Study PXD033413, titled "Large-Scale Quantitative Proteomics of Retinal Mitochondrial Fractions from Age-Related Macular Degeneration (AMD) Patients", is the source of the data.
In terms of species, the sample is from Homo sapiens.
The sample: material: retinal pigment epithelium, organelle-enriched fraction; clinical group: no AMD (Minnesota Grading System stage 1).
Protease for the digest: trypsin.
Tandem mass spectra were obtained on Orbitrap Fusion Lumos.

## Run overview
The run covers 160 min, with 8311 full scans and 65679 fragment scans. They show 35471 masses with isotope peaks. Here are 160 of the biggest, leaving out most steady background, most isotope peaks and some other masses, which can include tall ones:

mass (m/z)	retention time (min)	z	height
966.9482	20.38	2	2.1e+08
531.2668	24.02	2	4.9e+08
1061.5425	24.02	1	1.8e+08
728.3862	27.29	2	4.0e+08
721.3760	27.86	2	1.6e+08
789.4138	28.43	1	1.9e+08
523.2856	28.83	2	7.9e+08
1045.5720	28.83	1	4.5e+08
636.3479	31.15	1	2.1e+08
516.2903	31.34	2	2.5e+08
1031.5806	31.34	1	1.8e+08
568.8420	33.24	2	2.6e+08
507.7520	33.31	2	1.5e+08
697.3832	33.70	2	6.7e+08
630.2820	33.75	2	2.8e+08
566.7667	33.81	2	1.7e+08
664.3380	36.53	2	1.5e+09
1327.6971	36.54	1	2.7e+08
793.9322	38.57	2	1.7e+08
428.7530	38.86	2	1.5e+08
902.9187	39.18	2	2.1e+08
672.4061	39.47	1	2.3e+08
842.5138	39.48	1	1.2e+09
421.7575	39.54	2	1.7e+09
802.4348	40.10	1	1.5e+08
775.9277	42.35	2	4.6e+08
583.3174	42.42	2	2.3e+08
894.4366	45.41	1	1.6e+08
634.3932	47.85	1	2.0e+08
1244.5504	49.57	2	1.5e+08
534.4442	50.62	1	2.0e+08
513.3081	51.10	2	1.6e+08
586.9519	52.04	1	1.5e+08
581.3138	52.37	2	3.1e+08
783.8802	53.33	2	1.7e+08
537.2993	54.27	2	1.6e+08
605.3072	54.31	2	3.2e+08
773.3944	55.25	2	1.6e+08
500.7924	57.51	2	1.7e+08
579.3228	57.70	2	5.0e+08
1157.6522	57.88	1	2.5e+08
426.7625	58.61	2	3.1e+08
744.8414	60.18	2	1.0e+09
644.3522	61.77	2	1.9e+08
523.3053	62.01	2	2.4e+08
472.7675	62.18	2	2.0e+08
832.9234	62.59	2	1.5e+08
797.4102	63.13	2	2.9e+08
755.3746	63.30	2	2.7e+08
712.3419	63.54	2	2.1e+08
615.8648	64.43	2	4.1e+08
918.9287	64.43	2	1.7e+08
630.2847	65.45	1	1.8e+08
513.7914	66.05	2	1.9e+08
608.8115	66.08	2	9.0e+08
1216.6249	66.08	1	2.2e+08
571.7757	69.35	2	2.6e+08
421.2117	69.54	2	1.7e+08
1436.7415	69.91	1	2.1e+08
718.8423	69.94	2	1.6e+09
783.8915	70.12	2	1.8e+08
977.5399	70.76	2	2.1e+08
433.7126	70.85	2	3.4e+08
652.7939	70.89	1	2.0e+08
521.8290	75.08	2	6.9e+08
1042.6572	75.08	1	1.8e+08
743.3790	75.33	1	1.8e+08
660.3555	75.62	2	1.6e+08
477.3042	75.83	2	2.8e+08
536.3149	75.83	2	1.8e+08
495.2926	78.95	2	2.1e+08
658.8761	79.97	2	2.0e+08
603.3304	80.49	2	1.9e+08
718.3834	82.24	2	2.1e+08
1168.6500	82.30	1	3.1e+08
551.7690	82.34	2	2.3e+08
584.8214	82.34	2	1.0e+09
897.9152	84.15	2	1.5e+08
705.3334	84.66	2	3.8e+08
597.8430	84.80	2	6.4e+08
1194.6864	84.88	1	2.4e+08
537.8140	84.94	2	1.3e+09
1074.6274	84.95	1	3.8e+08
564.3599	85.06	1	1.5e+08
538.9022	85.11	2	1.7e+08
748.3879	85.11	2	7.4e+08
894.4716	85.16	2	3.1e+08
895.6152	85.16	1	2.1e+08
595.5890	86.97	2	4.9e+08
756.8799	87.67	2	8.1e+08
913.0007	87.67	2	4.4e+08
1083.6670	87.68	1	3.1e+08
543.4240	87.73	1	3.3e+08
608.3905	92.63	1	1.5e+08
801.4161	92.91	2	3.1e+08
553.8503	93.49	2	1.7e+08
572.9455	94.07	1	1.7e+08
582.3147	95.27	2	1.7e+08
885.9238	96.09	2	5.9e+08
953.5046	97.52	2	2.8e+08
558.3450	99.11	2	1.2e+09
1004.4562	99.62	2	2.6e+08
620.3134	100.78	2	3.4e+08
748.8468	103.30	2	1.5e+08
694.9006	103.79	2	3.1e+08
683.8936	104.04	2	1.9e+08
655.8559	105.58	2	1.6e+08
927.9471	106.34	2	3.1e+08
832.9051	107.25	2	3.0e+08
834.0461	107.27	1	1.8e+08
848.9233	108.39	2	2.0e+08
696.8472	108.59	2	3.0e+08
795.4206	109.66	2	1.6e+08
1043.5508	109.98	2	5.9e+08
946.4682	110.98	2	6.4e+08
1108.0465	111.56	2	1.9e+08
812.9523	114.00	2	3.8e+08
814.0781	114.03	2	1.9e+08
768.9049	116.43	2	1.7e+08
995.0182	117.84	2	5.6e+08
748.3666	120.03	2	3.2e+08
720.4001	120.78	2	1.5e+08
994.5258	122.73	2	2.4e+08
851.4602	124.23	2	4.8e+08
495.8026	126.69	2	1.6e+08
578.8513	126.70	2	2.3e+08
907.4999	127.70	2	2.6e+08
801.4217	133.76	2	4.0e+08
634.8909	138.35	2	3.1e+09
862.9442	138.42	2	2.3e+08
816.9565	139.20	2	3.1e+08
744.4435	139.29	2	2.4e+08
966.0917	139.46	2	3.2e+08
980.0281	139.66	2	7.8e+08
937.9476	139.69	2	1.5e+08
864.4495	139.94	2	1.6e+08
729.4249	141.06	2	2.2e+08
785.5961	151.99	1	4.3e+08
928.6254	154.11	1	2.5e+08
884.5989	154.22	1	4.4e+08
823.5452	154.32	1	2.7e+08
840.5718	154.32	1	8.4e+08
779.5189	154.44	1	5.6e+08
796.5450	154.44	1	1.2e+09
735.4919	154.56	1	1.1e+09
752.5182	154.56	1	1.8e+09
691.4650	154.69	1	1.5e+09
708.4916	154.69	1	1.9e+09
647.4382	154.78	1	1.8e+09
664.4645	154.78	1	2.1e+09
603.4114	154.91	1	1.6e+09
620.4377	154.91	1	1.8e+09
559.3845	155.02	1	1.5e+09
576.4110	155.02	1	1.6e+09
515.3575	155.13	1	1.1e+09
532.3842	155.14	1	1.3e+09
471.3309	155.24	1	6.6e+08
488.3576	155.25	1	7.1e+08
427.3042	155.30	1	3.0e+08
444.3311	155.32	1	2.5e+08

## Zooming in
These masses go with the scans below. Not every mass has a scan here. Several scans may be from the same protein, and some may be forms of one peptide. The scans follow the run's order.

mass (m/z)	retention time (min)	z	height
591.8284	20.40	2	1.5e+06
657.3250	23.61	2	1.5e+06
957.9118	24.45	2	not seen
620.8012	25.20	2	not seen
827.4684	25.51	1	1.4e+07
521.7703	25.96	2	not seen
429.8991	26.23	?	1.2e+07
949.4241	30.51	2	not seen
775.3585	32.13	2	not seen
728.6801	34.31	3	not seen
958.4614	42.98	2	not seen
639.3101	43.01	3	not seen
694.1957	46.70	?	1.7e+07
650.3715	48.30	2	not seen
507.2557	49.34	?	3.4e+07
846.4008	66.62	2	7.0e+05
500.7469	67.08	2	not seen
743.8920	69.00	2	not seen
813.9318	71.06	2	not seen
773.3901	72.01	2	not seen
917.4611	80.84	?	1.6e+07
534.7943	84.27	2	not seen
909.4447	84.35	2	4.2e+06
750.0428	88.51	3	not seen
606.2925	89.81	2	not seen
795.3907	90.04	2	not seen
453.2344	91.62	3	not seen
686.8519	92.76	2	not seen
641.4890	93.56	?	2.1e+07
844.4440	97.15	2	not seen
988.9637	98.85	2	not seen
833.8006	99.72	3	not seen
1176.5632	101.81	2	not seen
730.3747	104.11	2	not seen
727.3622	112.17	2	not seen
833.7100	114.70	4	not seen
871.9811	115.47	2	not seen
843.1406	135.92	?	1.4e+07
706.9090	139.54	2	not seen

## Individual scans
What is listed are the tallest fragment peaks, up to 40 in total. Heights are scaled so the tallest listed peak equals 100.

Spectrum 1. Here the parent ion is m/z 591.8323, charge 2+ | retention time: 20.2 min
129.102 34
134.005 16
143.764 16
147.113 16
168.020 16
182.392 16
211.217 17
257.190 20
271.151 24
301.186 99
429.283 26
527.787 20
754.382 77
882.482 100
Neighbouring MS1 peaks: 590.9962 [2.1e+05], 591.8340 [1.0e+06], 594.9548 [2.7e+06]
Sequence: NRPGTLDKPGK (highly likely)
From: Sickle tail protein homolog (KIAA1217, Q5T5P2)
Peak assignments:
y1 147.113
y3 301.186
y4 429.283
b2 271.151
b7 754.382
b8 882.482
y1-H2O 129.102

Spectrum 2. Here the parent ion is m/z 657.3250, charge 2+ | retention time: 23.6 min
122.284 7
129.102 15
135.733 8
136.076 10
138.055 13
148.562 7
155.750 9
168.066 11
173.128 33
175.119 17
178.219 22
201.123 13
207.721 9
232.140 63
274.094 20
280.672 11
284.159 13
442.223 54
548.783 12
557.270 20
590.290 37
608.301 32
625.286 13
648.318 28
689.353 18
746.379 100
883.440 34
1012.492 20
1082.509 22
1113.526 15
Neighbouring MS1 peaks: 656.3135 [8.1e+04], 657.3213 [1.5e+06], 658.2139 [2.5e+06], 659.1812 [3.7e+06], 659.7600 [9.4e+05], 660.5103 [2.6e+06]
Sequence: SLTEHGVAATDGR (almost certain)
From: Multiple PDZ domain protein (MPDZ, O75970)
Peak assignments:
y1 175.119
y2 232.140
y6 590.290
y7 689.353
y8 746.379
y9 883.440
y9++ 442.223
y10 1012.492
y11 1113.526
y11++ 557.270
b2 201.123
b6 625.286
b11 1082.509
b3-H2O 284.159
a2 173.128
prec-H2O++ 648.318

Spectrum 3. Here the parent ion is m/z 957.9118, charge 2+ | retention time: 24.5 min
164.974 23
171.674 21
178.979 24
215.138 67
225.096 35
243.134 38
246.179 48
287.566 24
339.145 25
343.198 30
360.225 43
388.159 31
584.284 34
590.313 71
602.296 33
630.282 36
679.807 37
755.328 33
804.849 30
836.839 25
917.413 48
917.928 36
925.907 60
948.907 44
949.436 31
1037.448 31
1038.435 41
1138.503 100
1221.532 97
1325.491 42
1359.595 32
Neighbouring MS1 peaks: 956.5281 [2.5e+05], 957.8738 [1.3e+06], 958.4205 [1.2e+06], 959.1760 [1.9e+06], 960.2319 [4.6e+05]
Sequence: EIYSHM[Oxidation]TC[Carbamidomethyl]ATDTQ[Deamidated]NVK (about even); else EIYSHM[Oxidation]TC[Carbamidomethyl]ATDTQN[Deamidated]VK (about even)
From: Guanine nucleotide-binding protein G(t) subunit alpha-1 (GNAT1, P11488) (or a close relative)
Peak assignments (best match):
y2 246.179
y3 360.225
y5 590.313
y9 1037.448
y10 1138.503
y13++ 755.328
y14++ 836.839
b2 243.134
b5 630.282
b11 1325.491
y3-NH3 343.198
y11-CH4SO 1221.532
y14-CH4SO++ 804.849
a2 215.138
prec-CH4SO++ 925.907
prec-H2O++ 948.907
int. SH 225.096
int. YSH 388.159

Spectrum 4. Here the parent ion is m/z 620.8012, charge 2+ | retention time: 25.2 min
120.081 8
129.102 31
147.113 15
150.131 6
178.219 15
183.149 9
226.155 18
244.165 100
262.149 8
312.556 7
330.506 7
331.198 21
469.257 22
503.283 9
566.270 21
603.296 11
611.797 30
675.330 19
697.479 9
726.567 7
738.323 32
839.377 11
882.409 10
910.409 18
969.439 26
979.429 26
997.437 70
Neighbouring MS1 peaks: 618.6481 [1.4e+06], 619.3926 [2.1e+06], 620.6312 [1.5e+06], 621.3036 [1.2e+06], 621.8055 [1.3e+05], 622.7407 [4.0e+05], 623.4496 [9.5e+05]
Sequence: FFRN[Deamidated]GDTASPK (almost certain)
From: Protein disulfide-isomerase (P4HB, P07237)
Peak assignments:
y1 147.113
y2 244.165
y3 331.198
y5 503.283
y7 675.330
b4 566.270
b6 738.323
b7 839.377
b8 910.409
b9 997.437
y1-H2O 129.102
y2-H2O 226.155
b9-H2O 979.429
a8 882.409
a9 969.439
prec-H2O++ 611.797
imm F 120.081

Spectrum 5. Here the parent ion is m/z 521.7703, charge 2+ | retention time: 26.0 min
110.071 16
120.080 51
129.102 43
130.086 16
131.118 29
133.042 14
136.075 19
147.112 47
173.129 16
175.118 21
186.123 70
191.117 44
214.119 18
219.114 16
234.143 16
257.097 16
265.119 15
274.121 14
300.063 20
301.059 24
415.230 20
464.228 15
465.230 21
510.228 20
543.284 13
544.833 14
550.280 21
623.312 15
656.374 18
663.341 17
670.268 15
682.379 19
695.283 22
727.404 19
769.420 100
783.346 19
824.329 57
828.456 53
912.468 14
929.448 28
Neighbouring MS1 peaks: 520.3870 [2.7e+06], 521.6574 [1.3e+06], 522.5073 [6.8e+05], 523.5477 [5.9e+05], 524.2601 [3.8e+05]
Sequence: LC[Carbamidomethyl]SGDHILK (almost certain)
From: Multiple PDZ domain protein (MPDZ, O75970)
Peak assignments:
y1 147.112
y6 682.379
y7 769.420
y8 929.448
y8++ 465.230
b2 274.121
b6 670.268
b7 783.346
y1-H2O 129.102
y1-NH3 130.086
imm H 110.071
imm C(cam) 133.042

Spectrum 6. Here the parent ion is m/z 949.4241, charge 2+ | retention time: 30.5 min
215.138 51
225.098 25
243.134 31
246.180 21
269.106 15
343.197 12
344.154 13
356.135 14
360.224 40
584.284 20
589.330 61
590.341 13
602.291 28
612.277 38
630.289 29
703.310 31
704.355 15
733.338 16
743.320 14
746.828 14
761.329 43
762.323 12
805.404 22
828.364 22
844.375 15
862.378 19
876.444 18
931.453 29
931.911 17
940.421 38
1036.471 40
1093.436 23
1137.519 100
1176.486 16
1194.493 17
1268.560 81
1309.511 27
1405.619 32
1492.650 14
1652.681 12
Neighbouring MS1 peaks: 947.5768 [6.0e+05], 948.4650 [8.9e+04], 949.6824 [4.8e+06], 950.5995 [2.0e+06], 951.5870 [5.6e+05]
Sequence: EIYSHMTC[Carbamidomethyl]ATDTQNVK (almost certain)
From: Guanine nucleotide-binding protein G(t) subunit alpha-1 (GNAT1, P11488) (or a close relative)
Peak assignments:
y2 246.180
y3 360.224
y5 589.330
y6 704.355
y7 805.404
y8 876.444
y9 1036.471
y10 1137.519
y11 1268.560
y12 1405.619
y12++ 703.310
y13 1492.650
y13++ 746.828
y14++ 828.364
b2 243.134
b5 630.289
b6 761.329
b7 862.378
b9 1093.436
b10 1194.493
b11 1309.511
b14 1652.681
y3-NH3 343.197
b5-H2O 612.277
b6-H2O 743.320
b7-H2O 844.375
b10-H2O 1176.486
a2 215.138
a5 602.291
a6 733.338
prec-H2O++ 940.421
int. SH 225.098
int. HM 269.106
int. TQN 344.154

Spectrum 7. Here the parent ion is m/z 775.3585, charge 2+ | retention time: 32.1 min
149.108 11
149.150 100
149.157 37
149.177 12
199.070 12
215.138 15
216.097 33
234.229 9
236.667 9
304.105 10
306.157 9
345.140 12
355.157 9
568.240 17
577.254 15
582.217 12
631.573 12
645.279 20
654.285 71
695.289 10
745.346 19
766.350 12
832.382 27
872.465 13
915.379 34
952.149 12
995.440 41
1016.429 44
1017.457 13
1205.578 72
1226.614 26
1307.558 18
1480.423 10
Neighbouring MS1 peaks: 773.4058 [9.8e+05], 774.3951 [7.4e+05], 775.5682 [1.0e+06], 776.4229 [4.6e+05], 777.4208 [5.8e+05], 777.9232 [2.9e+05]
Sequence: SQEPIYSEEASGPR (highly likely)
From: KICSTOR complex protein SZT2 (SZT2, Q5T011)
Peak assignments:
y7 745.346
y8 832.382
y9 995.440
y11 1205.578
b2 216.097
b3 345.140
b2-NH3 199.070
prec-H2O++ 766.350

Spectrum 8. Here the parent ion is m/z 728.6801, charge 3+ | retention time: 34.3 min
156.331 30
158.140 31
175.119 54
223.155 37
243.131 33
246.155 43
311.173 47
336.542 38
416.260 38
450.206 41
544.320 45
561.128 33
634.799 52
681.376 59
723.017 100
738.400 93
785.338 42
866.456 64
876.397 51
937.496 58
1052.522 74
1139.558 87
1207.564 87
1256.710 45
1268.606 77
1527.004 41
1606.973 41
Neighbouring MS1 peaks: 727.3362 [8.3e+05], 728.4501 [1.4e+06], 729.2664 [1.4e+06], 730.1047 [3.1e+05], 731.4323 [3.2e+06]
Sequence: QSLSSADNLESDAQGHQVAAR (almost certain)
From: Brefeldin A-inhibited guanine nucleotide-exchange protein 2 (ARFGEF2, Q9Y6D5)
Peak assignments:
y1 175.119
y2 246.155
y4 416.260
y5 544.320
y6 681.376
y7 738.400
y8 866.456
y9 937.496
y10 1052.522
y11 1139.558
y12 1268.606
y12++ 634.799
y17-NH3++ 876.397
b3-H2O 311.173
b8-H2O 785.338
int. LE 243.131

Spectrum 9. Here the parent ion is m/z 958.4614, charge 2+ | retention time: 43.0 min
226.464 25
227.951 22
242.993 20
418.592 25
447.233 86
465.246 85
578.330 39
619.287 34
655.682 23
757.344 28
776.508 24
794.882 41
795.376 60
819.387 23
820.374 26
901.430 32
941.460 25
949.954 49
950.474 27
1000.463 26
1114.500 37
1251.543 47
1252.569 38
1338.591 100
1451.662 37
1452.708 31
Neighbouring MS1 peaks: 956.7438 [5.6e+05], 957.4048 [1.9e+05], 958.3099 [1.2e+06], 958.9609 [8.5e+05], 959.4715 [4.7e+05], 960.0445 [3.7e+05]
Sequence: DLVHLSHNMLHGDGTNR (almost certain)
From: Carnitine O-palmitoyltransferase 2, mitochondrial (CPT2, P23786)
Peak assignments:
y4 447.233
y6 619.287
y9 1000.463
y10 1114.500
y11 1251.543
y12 1338.591
y13 1451.662
y14++ 794.882
b4 465.246
b5 578.330
prec-NH3++ 949.954

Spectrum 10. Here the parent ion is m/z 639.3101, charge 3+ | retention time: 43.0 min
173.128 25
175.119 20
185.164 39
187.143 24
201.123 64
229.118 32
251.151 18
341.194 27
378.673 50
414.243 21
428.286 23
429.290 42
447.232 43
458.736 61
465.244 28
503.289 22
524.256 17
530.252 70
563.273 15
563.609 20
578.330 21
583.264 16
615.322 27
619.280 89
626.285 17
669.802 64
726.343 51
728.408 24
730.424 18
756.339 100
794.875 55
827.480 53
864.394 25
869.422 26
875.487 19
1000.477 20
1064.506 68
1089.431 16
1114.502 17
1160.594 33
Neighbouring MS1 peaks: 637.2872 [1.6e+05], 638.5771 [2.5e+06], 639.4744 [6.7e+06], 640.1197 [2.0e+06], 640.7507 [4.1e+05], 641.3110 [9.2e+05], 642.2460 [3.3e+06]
The same neutral mass as scan 9, in a different charge state and at about the same time. Shared peaks include that scan's b4, b5, y4, y6, y10 and y14++.
Sequence: DLVHLSHNMLHGDGTNR (almost certain)
From: Carnitine O-palmitoyltransferase 2, mitochondrial (CPT2, P23786)
Peak assignments:
y1 175.119
y4 447.232
y6 619.280
y7 756.339
y7++ 378.673
y8 869.422
y10 1114.502
y11++ 626.285
y12++ 669.802
y13++ 726.343
y14++ 794.875
y14+++ 530.252
y15+++ 563.273
b2 229.118
b4 465.244
b5 578.330
b8++ 458.736
b9++ 524.256
b10 1160.594
a2 201.123
int. HL 251.151
y15+++ isotope 563.609

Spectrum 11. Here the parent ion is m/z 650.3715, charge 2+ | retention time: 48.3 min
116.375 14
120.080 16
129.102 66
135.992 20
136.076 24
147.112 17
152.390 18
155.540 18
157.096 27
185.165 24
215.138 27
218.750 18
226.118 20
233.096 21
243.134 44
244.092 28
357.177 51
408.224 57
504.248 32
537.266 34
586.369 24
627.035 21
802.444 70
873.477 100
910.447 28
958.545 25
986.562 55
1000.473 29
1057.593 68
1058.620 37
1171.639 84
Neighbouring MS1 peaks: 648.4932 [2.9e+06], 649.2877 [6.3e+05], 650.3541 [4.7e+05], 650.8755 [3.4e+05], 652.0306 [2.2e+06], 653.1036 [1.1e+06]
Sequence: KNALASEIQGLR (almost certain)
From: Multiple PDZ domain protein (MPDZ, O75970)
Peak assignments:
y5 586.369
y7 802.444
y8 873.477
y9 986.562
y10 1057.593
y11 1171.639
b2-NH3 226.118

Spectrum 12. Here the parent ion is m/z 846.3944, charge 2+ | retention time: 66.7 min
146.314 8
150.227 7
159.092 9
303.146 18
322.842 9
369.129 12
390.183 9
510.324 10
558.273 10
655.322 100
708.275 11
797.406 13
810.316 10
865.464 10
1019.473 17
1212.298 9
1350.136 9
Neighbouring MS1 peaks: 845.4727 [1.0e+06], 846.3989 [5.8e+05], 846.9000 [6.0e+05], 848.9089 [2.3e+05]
Sequence: QPC[Carbamidomethyl]AGPDTPIPPASHF (highly likely)
From: Inositol polyphosphate 5-phosphatase K (INPP5K, Q9BT40)
Peak assignments:
y2 303.146
y3 390.183
y5 558.273
y6 655.322
y8 865.464
b3-NH3 369.129
b7-H2O 708.275
b8-NH3 810.316
b10-H2O 1019.473

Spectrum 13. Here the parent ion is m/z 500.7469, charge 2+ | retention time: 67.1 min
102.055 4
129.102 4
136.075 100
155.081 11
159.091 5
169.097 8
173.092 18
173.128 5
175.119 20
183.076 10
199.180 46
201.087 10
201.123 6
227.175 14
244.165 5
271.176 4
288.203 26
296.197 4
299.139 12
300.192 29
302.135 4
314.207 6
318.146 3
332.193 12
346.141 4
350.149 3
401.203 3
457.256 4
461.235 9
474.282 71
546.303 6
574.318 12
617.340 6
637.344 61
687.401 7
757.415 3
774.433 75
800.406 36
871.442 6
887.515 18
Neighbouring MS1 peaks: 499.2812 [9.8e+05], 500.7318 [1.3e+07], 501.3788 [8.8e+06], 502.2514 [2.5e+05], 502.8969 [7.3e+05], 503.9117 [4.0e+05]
Sequence: EAYYWLR (almost certain)
From: Dolichyl-diphosphooligosaccharide--protein glycosyltransferase subunit STT3A (STT3A, P46977)
Peak assignments:
y1 175.119
y2 288.203
y3 474.282
y4 637.344
y5 800.406
y6 871.442
b2 201.087
y2-NH3 271.176
y3-NH3 457.256
b2-H2O 183.076
b3-H2O 346.141
a1 102.055
a2 173.092
int. YW 350.149
imm Y 136.075
imm W 159.091
Likely also present: ILSLLEGQK (2+), giving b2 227.175, b3 314.207, y3 332.193, y4 461.235, y5 574.318, y6 687.401, y7 774.433, y8 887.515

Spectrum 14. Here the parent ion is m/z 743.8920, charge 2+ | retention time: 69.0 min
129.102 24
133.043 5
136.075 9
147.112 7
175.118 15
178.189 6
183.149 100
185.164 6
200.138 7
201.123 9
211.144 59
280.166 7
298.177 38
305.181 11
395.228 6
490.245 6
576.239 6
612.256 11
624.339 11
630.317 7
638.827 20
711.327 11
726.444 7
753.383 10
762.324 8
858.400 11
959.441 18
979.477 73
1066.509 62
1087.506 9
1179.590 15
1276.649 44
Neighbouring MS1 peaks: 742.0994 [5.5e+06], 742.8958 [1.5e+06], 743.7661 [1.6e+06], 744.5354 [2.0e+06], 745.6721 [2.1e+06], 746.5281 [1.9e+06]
Sequence: PLPLSPEEGYVSAK (almost certain)
From: Multiple PDZ domain protein (MPDZ, O75970)
Peak assignments:
y1 147.112
y3 305.181
y6 624.339
y7 753.383
y9 979.477
y9++ 490.245
y10 1066.509
y11 1179.590
y12 1276.649
y12++ 638.827
b2 211.144
y1-H2O 129.102
y2-H2O 200.138
y2-NH3 201.123
y12-NH3++ 630.317
a2 183.149
int. PLS-H2O 280.166
int. PLS 298.177
int. PLSP 395.228
imm Y 136.075

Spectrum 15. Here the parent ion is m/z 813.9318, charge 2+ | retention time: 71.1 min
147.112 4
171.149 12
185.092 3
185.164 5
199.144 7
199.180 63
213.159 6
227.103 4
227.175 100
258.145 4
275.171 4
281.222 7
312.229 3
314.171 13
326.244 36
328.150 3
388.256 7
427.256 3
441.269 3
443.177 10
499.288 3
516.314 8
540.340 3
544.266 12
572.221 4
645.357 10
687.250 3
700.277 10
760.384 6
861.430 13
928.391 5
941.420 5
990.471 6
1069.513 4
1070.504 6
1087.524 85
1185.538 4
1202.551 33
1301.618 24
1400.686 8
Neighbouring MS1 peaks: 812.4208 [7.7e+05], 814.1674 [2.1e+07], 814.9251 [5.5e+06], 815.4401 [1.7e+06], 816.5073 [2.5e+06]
Sequence: LLVVDPETDEQLQK (almost certain)
From: Na(+)/H(+) exchange regulatory cofactor NHE-RF1 (NHERF1, O14745)
Peak assignments:
y1 147.112
y2 275.171
y3 388.256
y4 516.314
y5 645.357
y6 760.384
y7 861.430
y8 990.471
y9 1087.524
y9++ 544.266
y10 1202.551
y11 1301.618
y12 1400.686
b2 227.175
b3 326.244
b5 540.340
y2-NH3 258.145
y4-NH3 499.288
y9-H2O 1069.513
y9-NH3 1070.504
a2 199.180
int. VV-CO 171.149
int. LV-CO 185.164
int. VV 199.144
int. LV 213.159
int. PE 227.103
int. LVV 312.229
int. VVD 314.171
int. PET 328.150
int. LVVD 427.256
int. DPET 443.177
int. PETDE 572.221
int. PETDEQ 700.277

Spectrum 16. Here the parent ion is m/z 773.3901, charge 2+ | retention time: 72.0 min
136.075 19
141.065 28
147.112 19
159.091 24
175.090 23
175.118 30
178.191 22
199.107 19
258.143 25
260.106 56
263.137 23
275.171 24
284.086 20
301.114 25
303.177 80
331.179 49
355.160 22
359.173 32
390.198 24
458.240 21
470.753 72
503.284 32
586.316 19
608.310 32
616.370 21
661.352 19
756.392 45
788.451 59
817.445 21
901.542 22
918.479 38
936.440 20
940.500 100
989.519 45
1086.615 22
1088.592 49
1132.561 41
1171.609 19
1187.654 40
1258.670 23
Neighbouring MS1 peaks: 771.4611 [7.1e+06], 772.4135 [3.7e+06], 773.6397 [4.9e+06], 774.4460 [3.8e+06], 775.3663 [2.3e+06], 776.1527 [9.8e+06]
Sequence: GTEGDGQITAILDQK (almost certain)
From: Isoform 3 of Protein RUFY3 (RUFY3, Q7L099-3) (or a close relative)
Peak assignments:
y1 147.112
y2 275.171
y3 390.198
y4 503.284
y5 616.370
y7 788.451
y8 901.542
y10 1086.615
y12 1258.670
y2-NH3 258.143
b2-H2O 141.065
int. DGQ 301.114
Likely also present: AMGVVVATGVNTEIGK (2+), giving b3 260.106, b4 359.173, b5 458.240, y6 661.352, y8 817.445, y10 989.519, y11 1088.592

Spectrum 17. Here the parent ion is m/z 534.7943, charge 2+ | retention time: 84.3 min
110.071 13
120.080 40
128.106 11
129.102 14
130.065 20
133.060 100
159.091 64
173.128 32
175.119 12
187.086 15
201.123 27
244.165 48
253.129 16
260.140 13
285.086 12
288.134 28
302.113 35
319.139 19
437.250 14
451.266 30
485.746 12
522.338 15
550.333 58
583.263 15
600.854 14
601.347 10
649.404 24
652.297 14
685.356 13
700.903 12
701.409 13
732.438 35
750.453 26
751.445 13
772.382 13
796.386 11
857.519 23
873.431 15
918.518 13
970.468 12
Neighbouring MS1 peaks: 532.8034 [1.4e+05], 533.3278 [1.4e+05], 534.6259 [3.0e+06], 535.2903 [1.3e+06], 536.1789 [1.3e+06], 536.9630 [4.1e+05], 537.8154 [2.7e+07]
Sequence: LSIHVVTWN (almost certain)
From: Inositol polyphosphate 5-phosphatase K (INPP5K, Q9BT40)
Peak assignments:
y1 133.060
y2 319.139
b2 201.123
b4 451.266
b5 550.333
b6 649.404
b7 750.453
y2-NH3 302.113
b7-H2O 732.438
b8-H2O 918.518
a2 173.128
a5 522.338
int. TW-CO 260.140
int. TW 288.134
int. SIHV 437.250
imm H 110.071
imm W 159.091

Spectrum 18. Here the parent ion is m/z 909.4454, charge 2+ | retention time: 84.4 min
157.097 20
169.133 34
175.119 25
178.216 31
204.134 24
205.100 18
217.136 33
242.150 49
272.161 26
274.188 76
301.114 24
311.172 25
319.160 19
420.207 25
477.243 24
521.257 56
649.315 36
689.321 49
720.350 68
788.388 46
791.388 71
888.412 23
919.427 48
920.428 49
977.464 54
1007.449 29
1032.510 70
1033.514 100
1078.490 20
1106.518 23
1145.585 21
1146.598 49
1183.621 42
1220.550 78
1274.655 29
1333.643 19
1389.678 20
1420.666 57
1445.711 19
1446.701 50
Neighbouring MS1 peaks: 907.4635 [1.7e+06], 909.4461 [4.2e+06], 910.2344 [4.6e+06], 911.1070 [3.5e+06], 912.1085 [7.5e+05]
Sequence: LMQGDQILMVNGEDVR (almost certain)
From: Multiple PDZ domain protein (MPDZ, O75970)
Peak assignments:
y1 175.119
y2 274.188
y6 689.321
y7 788.388
y8 919.427
y9 1032.510
y10 1145.585
y13 1445.711
a2 217.136
int. QGD 301.114
y8 isotope 920.428
Likely also present: SALQSINEWAAQTTDGK (2+), giving y2 204.134, b3 272.161, y3 319.160, y4 420.207, y5 521.257, y6 649.315, y7 720.350, y8 791.388, y9 977.464, y11 1220.550, y12 1333.643, y13 1420.666

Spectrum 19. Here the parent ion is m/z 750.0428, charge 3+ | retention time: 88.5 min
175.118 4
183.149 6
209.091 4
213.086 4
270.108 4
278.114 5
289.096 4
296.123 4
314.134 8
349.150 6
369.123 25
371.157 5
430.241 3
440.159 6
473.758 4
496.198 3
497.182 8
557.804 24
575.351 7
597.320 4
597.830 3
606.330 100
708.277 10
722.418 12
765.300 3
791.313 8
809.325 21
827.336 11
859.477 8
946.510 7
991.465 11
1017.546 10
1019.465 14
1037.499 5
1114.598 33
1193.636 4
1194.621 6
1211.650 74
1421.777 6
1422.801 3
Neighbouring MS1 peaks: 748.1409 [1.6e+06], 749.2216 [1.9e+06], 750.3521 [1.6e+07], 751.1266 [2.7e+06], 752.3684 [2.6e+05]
Relative to scan 12, this peptide measures about 556.33 Da heavier. Shifted by that mass: that scan's y2 to 859.477 (y7 here), y3 to 946.510 (y8 here), y5 to 1114.598 (y10 here), y6 to 1211.650 (y11 here), y8 to 1421.777 (y13 here).
Sequence: QPC[Carbamidomethyl]AGPDTPIPPASHFSLSLR (highly likely)
From: Inositol polyphosphate 5-phosphatase K (INPP5K, Q9BT40)
Peak assignments:
y1 175.118
y5 575.351
y6 722.418
y7 859.477
y7++ 430.241
y8 946.510
y8++ 473.758
y9 1017.546
y10 1114.598
y10++ 557.804
y11 1211.650
y11++ 606.330
y13 1421.777
b8 827.336
b20++ 1037.499
y11-H2O 1193.636
y11-NH3 1194.621
y11-H2O++ 597.320
b2-NH3 209.091
b3-NH3 369.123
b4-NH3 440.159
b5-H2O 496.198
b5-NH3 497.182
b7-H2O 708.277
b8-H2O 809.325
b10-H2O 1019.465
int. PD 213.086
int. GPD 270.108
int. C[Carbamidomethyl]AG 289.096
int. PDT-H2O 296.123
int. PDT 314.134
int. GPDT 371.157

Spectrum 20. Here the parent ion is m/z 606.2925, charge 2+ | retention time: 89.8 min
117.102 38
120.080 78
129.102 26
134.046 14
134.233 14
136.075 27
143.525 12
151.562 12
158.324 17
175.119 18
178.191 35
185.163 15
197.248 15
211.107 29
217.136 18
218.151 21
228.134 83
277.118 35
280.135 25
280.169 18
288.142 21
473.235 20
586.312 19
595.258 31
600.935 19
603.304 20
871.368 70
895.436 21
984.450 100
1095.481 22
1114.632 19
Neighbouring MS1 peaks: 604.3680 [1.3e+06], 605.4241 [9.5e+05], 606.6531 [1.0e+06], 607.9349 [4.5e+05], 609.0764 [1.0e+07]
Sequence: VQIFEMMDAK (highly likely)
From: Serine/threonine-protein kinase Nek6 (NEK6, Q9HC98)
Peak assignments:
y2 218.151
y5 595.258
y7 871.368
y8 984.450
b2 228.134
y1-H2O 129.102
y9-NH3 1095.481
b2-NH3 211.107
int. FE 277.118
imm F 120.080

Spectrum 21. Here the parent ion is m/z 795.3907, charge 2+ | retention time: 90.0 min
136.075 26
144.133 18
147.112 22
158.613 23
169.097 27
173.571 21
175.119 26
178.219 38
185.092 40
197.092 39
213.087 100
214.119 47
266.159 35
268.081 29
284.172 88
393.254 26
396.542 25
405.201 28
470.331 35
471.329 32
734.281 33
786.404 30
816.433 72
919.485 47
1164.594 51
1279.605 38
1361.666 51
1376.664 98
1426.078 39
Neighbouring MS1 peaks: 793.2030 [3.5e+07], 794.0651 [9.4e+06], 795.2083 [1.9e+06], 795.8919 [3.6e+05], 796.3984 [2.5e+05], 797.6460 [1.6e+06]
Sequence: VNPDMNFEVFIHK (highly likely)
From: Ras-related GTP-binding protein C (RRAGC, Q9HB90)
Peak assignments:
y1 147.112
y2 284.172
y9 1164.594
y10 1279.605
y11 1376.664
b2 214.119
y2-H2O 266.159
b2-NH3 197.092
int. PDMNFE 734.281

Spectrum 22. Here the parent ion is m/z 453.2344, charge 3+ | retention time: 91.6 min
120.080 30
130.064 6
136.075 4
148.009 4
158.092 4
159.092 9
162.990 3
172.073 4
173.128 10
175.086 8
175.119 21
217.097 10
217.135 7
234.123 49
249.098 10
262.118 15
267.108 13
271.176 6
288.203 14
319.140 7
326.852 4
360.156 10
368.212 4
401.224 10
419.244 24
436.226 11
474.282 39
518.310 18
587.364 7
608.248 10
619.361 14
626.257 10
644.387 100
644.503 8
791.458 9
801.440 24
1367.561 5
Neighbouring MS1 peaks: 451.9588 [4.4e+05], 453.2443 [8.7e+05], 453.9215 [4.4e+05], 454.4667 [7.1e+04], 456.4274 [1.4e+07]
Sequence: EHPFDITVMIR (almost certain)
From: Protein GPR108 (GPR108, Q9NPR9)
Peak assignments:
y1 175.119
y2 288.203
y3 419.244
y4 518.310
y5 619.361
b2 267.108
b5 626.257
y1-NH3 158.092
y2-NH3 271.176
b2-H2O 249.098
b5-H2O 608.248
int. PFD 360.156
imm F 120.080
Likely also present: NFGIWLR (2+), giving b2 262.118, b3 319.140, y3 474.282, y4 587.364, y5 644.387, y6 791.458

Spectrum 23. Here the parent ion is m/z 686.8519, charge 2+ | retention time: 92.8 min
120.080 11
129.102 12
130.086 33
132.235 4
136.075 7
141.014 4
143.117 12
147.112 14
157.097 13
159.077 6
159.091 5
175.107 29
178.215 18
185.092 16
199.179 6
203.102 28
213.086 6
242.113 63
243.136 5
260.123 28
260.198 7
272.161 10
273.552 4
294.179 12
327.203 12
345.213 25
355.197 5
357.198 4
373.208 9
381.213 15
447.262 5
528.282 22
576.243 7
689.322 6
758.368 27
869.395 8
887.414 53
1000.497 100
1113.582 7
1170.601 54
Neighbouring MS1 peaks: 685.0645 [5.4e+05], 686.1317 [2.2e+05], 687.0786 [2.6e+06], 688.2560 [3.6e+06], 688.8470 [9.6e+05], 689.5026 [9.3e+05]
Sequence: TTGIIETQ[Deamidated]FSFK (highly likely)
From: Guanine nucleotide-binding protein G(t) subunit alpha-1 (GNAT1, P11488) (or a close relative)
Peak assignments:
y1 147.112
y2 294.179
y3 381.213
y4 528.282
y6 758.368
y7 887.414
y8 1000.497
y9 1113.582
y10 1170.601
b2 203.102
b3 260.123
b4 373.208
y1-H2O 129.102
y1-NH3 130.086
y7-H2O 869.395
b2-H2O 185.092
b3-H2O 242.113
b4-H2O 355.197
a2 175.107
a4 345.213
int. TG 159.077
int. TGI 272.161
imm F 120.080

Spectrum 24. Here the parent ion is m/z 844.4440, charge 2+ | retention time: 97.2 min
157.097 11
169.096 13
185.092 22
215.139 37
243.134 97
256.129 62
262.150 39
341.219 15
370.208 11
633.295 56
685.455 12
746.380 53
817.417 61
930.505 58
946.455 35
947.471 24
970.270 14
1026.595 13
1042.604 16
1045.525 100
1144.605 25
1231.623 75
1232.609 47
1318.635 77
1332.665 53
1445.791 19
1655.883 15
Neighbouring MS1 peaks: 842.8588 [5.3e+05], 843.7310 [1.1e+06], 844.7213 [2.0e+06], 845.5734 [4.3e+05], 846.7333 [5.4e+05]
Sequence: IEITSVDLALGNETGR (almost certain)
From: Trafficking protein particle complex subunit 11 (TRAPPC11, Q7Z392)
Peak assignments:
y6 633.295
y7 746.380
y8 817.417
y9 930.505
y10 1045.525
y11 1144.605
y12 1231.623
y13 1332.665
b2 243.134
a2 215.139

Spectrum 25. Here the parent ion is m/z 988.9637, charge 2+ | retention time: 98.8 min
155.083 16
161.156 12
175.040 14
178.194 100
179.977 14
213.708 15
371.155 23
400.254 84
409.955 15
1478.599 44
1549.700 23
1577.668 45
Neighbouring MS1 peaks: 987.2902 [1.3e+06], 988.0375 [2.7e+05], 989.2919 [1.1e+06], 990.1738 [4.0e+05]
Sequence: GPGAC[Carbamidomethyl]EESNHLLLNGGSHK (less likely)
From: Transmembrane protein 132C (TMEM132C, Q8N3T6), if the peptide is right
Peak assignments:
b2 155.083
b15 1549.700

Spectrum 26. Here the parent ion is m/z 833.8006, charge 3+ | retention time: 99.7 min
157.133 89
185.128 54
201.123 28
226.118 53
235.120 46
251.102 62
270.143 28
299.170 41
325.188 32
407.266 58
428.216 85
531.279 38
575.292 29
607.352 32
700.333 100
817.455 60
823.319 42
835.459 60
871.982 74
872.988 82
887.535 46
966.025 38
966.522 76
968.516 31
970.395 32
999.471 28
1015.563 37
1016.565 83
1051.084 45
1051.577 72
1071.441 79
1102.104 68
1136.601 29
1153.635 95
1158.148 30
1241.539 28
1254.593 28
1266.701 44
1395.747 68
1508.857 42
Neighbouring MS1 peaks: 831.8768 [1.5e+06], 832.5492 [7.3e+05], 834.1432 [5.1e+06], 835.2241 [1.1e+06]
Sequence: ALLTAVTSPHIEIHEGTILQTVR (almost certain)
From: Brefeldin A-inhibited guanine nucleotide-exchange protein 2 (ARFGEF2, Q9Y6D5)
Peak assignments:
y8 887.535
y9 1016.565
y10 1153.635
y11 1266.701
y12 1395.747
y13 1508.857
y15++ 871.982
y17++ 966.025
y18++ 1015.563
y19++ 1051.084
y21++ 1158.148
b2 185.128
b16++ 835.459
y10-NH3 1136.601
a2 157.133
y17++ isotope 966.522
y19++ isotope 1051.577

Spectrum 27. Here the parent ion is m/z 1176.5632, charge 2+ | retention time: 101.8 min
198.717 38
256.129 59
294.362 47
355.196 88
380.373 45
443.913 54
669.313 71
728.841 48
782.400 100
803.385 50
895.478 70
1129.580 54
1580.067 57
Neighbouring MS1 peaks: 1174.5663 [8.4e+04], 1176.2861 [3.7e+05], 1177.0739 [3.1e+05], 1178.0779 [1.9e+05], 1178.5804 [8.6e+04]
Sequence: SVSVVETDYDQYALLYSQGSK (about even)
From: Prostaglandin-H2 D-isomerase (PTGDS, P41222), if the peptide is right
Peak assignments:
y6 669.313
y7 782.400
y8 895.478
y10 1129.580
b3-H2O 256.129
b4-H2O 355.196

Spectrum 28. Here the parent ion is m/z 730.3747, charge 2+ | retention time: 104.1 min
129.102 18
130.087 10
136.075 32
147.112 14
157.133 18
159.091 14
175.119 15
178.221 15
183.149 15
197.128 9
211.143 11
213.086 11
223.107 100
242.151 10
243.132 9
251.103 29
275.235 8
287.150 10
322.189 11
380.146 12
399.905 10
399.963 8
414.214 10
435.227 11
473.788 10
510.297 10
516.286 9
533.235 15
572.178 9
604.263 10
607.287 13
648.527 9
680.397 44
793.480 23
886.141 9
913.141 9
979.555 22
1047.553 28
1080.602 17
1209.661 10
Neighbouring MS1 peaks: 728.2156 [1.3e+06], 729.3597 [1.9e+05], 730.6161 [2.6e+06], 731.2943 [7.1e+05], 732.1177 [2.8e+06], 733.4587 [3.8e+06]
Sequence: SYETWIGIYTVK (almost certain)
From: Mammalian ependymin-related protein 1 (EPDR1, Q9UM22)
Peak assignments:
y1 147.112
y4 510.297
y6 680.397
y7 793.480
y8 979.555
y9 1080.602
y10 1209.661
b2 251.103
b3 380.146
y1-H2O 129.102
y1-NH3 130.087
a2 223.107
imm Y 136.075
imm W 159.091

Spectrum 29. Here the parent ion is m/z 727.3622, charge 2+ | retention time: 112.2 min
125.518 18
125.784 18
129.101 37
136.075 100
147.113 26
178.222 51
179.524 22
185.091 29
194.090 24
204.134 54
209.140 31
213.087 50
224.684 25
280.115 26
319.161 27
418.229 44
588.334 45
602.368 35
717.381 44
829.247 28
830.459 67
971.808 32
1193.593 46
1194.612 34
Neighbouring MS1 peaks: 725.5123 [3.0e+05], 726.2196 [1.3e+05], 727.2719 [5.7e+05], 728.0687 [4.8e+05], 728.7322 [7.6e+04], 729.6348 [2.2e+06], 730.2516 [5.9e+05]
Sequence: no confident match

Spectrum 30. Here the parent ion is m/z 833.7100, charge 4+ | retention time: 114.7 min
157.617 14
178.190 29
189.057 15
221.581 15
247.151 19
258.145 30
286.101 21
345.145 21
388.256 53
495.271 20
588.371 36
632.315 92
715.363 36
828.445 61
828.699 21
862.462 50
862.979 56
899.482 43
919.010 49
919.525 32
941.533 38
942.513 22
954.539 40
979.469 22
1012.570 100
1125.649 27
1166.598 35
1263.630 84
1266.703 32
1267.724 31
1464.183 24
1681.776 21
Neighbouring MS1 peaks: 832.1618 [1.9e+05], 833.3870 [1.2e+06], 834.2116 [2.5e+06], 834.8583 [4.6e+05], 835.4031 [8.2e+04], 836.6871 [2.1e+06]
Sequence: LKETDQILAINGQALDQTITHQQAISILQK (highly likely)
From: Multiple PDZ domain protein (MPDZ, O75970)
Peak assignments:
y3 388.256
y5 588.371
y11 1266.703
y16++ 919.010
y17++ 954.539
b6 715.363
b7 828.445
b8 941.533
b9 1012.570
b10 1125.649
b16++ 862.462
y2-NH3 258.145

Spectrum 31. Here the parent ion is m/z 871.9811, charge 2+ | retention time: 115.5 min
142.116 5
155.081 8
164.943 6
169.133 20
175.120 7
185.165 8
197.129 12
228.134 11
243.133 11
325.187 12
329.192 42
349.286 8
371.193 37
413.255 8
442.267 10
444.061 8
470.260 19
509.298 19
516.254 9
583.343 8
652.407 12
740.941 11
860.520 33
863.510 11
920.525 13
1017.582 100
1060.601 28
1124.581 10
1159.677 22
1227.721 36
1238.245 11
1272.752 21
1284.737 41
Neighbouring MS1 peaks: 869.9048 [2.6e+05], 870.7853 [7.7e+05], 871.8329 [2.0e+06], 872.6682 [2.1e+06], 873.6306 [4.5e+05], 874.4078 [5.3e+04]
Sequence: FDPVGPLPGPNPILPGR (almost certain)
From: F-box only protein 7 (FBXO7, Q9Y3I1)
Peak assignments:
y1 175.120
y3 329.192
y6 652.407
y8 863.510
y9 920.525
y10 1017.582
y10++ 509.298
y12 1227.721
y13 1284.737
y15++ 740.941
b5 516.254
int. GP 155.081
int. PV-CO 169.133
int. PV 197.129
int. NPI 325.187
Likely also present: IEQVIVAEPGAVLLYK (2+), giving b2 243.133, b3 371.193, b4 470.260, b5 583.343, y8 860.520, y10 1060.601, y11 1159.677, y12 1272.752

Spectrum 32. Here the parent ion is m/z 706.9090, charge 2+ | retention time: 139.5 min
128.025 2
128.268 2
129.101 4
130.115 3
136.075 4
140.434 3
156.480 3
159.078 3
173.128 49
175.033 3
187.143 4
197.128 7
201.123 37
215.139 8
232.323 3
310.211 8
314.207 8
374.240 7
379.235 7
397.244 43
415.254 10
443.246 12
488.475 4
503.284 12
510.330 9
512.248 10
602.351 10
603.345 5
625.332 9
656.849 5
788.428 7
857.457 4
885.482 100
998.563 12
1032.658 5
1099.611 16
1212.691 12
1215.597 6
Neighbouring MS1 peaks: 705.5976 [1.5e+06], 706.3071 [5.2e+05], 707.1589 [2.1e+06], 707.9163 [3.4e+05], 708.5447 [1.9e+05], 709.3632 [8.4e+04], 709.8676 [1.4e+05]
Sequence: SILTIPWVELGGK (almost certain)
From: Oxysterol-binding protein-related protein 10 (OSBPL10, Q9BXB5)
Peak assignments:
y4 374.240
y5 503.284
y6 602.351
y7 788.428
y8 885.482
y8++ 443.246
y9 998.563
y10 1099.611
y11 1212.691
b2 201.123
b3 314.207
b4 415.254
y1-H2O 129.101
b4-H2O 397.244
b5-H2O 510.330
a2 173.128
int. LT-CO 187.143
int. LT-H2O 197.128
int. LT 215.139
int. PWVE 512.248
int. PWVEL 625.332

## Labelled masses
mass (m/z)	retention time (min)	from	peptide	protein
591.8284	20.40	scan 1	NRPGTLDKPGK	KIAA1217
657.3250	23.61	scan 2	SLTEHGVAATDGR	MPDZ
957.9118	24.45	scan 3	EIYSHM[Oxidation]TC[Carbamidomethyl]ATDTQ[Deamidated]NVK (site uncertain)	GNAT1 (or a close relative)
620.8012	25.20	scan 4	FFRN[Deamidated]GDTASPK	P4HB
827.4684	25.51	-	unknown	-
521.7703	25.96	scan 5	LC[Carbamidomethyl]SGDHILK	MPDZ
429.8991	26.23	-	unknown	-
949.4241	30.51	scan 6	EIYSHMTC[Carbamidomethyl]ATDTQNVK	GNAT1 (or a close relative)
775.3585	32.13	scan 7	SQEPIYSEEASGPR	SZT2
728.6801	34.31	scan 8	QSLSSADNLESDAQGHQVAAR	ARFGEF2
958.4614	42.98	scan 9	DLVHLSHNMLHGDGTNR	CPT2
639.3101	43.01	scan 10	DLVHLSHNMLHGDGTNR	CPT2
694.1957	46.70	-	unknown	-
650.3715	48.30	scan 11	KNALASEIQGLR	MPDZ
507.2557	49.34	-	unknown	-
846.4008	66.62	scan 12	QPC[Carbamidomethyl]AGPDTPIPPASHF	INPP5K
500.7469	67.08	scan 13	EAYYWLR	STT3A
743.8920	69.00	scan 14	PLPLSPEEGYVSAK	MPDZ
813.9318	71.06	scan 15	LLVVDPETDEQLQK	NHERF1
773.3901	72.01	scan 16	GTEGDGQITAILDQK	RUFY3 (or a close relative)
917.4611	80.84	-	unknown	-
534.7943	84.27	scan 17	LSIHVVTWN	INPP5K
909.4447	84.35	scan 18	LMQGDQILMVNGEDVR	MPDZ
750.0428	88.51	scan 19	QPC[Carbamidomethyl]AGPDTPIPPASHFSLSLR	INPP5K
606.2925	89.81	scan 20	VQIFEMMDAK	NEK6
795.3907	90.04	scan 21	VNPDMNFEVFIHK	RRAGC
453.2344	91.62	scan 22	EHPFDITVMIR	GPR108
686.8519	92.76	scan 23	TTGIIETQ[Deamidated]FSFK	GNAT1 (or a close relative)
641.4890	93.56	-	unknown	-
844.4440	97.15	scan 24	IEITSVDLALGNETGR	TRAPPC11
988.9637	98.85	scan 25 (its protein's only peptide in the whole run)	GPGAC[Carbamidomethyl]EESNHLLLNGGSHK (only a guess)	TMEM132C, if the peptide is right (rests on one peptide)
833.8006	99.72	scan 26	ALLTAVTSPHIEIHEGTILQTVR	ARFGEF2
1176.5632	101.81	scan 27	SVSVVETDYDQYALLYSQGSK (uncertain)	PTGDS, if the peptide is right
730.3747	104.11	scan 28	SYETWIGIYTVK	EPDR1
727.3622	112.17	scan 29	unknown	-
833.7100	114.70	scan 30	LKETDQILAINGQALDQTITHQQAISILQK	MPDZ
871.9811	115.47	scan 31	FDPVGPLPGPNPILPGR	FBXO7
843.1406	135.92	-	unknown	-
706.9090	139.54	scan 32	SILTIPWVELGGK	OSBPL10

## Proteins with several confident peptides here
- Scans 2, 5, 11, 14, 18 and 30: 6 peptides of Multiple PDZ domain protein (MPDZ, O75970). These scans cover residues 182-211, 296-304, 786-799, 1510-1522, 1766-1781 and 1850-1861 of its 2070 residues.
- Scans 3, 6 and 23: 2 peptides of Guanine nucleotide-binding protein G(t) subunit alpha-1 (GNAT1, P11488). These scans cover residues 177-188 and 314-329 of its 350 residues. Each could also come from a close relative.
- Scans 8 and 26: 2 peptides of Brefeldin A-inhibited guanine nucleotide-exchange protein 2 (ARFGEF2, Q9Y6D5). These scans cover residues 142-164 and 345-365 of its 1785 residues.
- Scans 12, 17 and 19: 3 peptides of Inositol polyphosphate 5-phosphatase K (INPP5K, Q9BT40). These scans cover residues 14-22 and 278-298 of its 448 residues.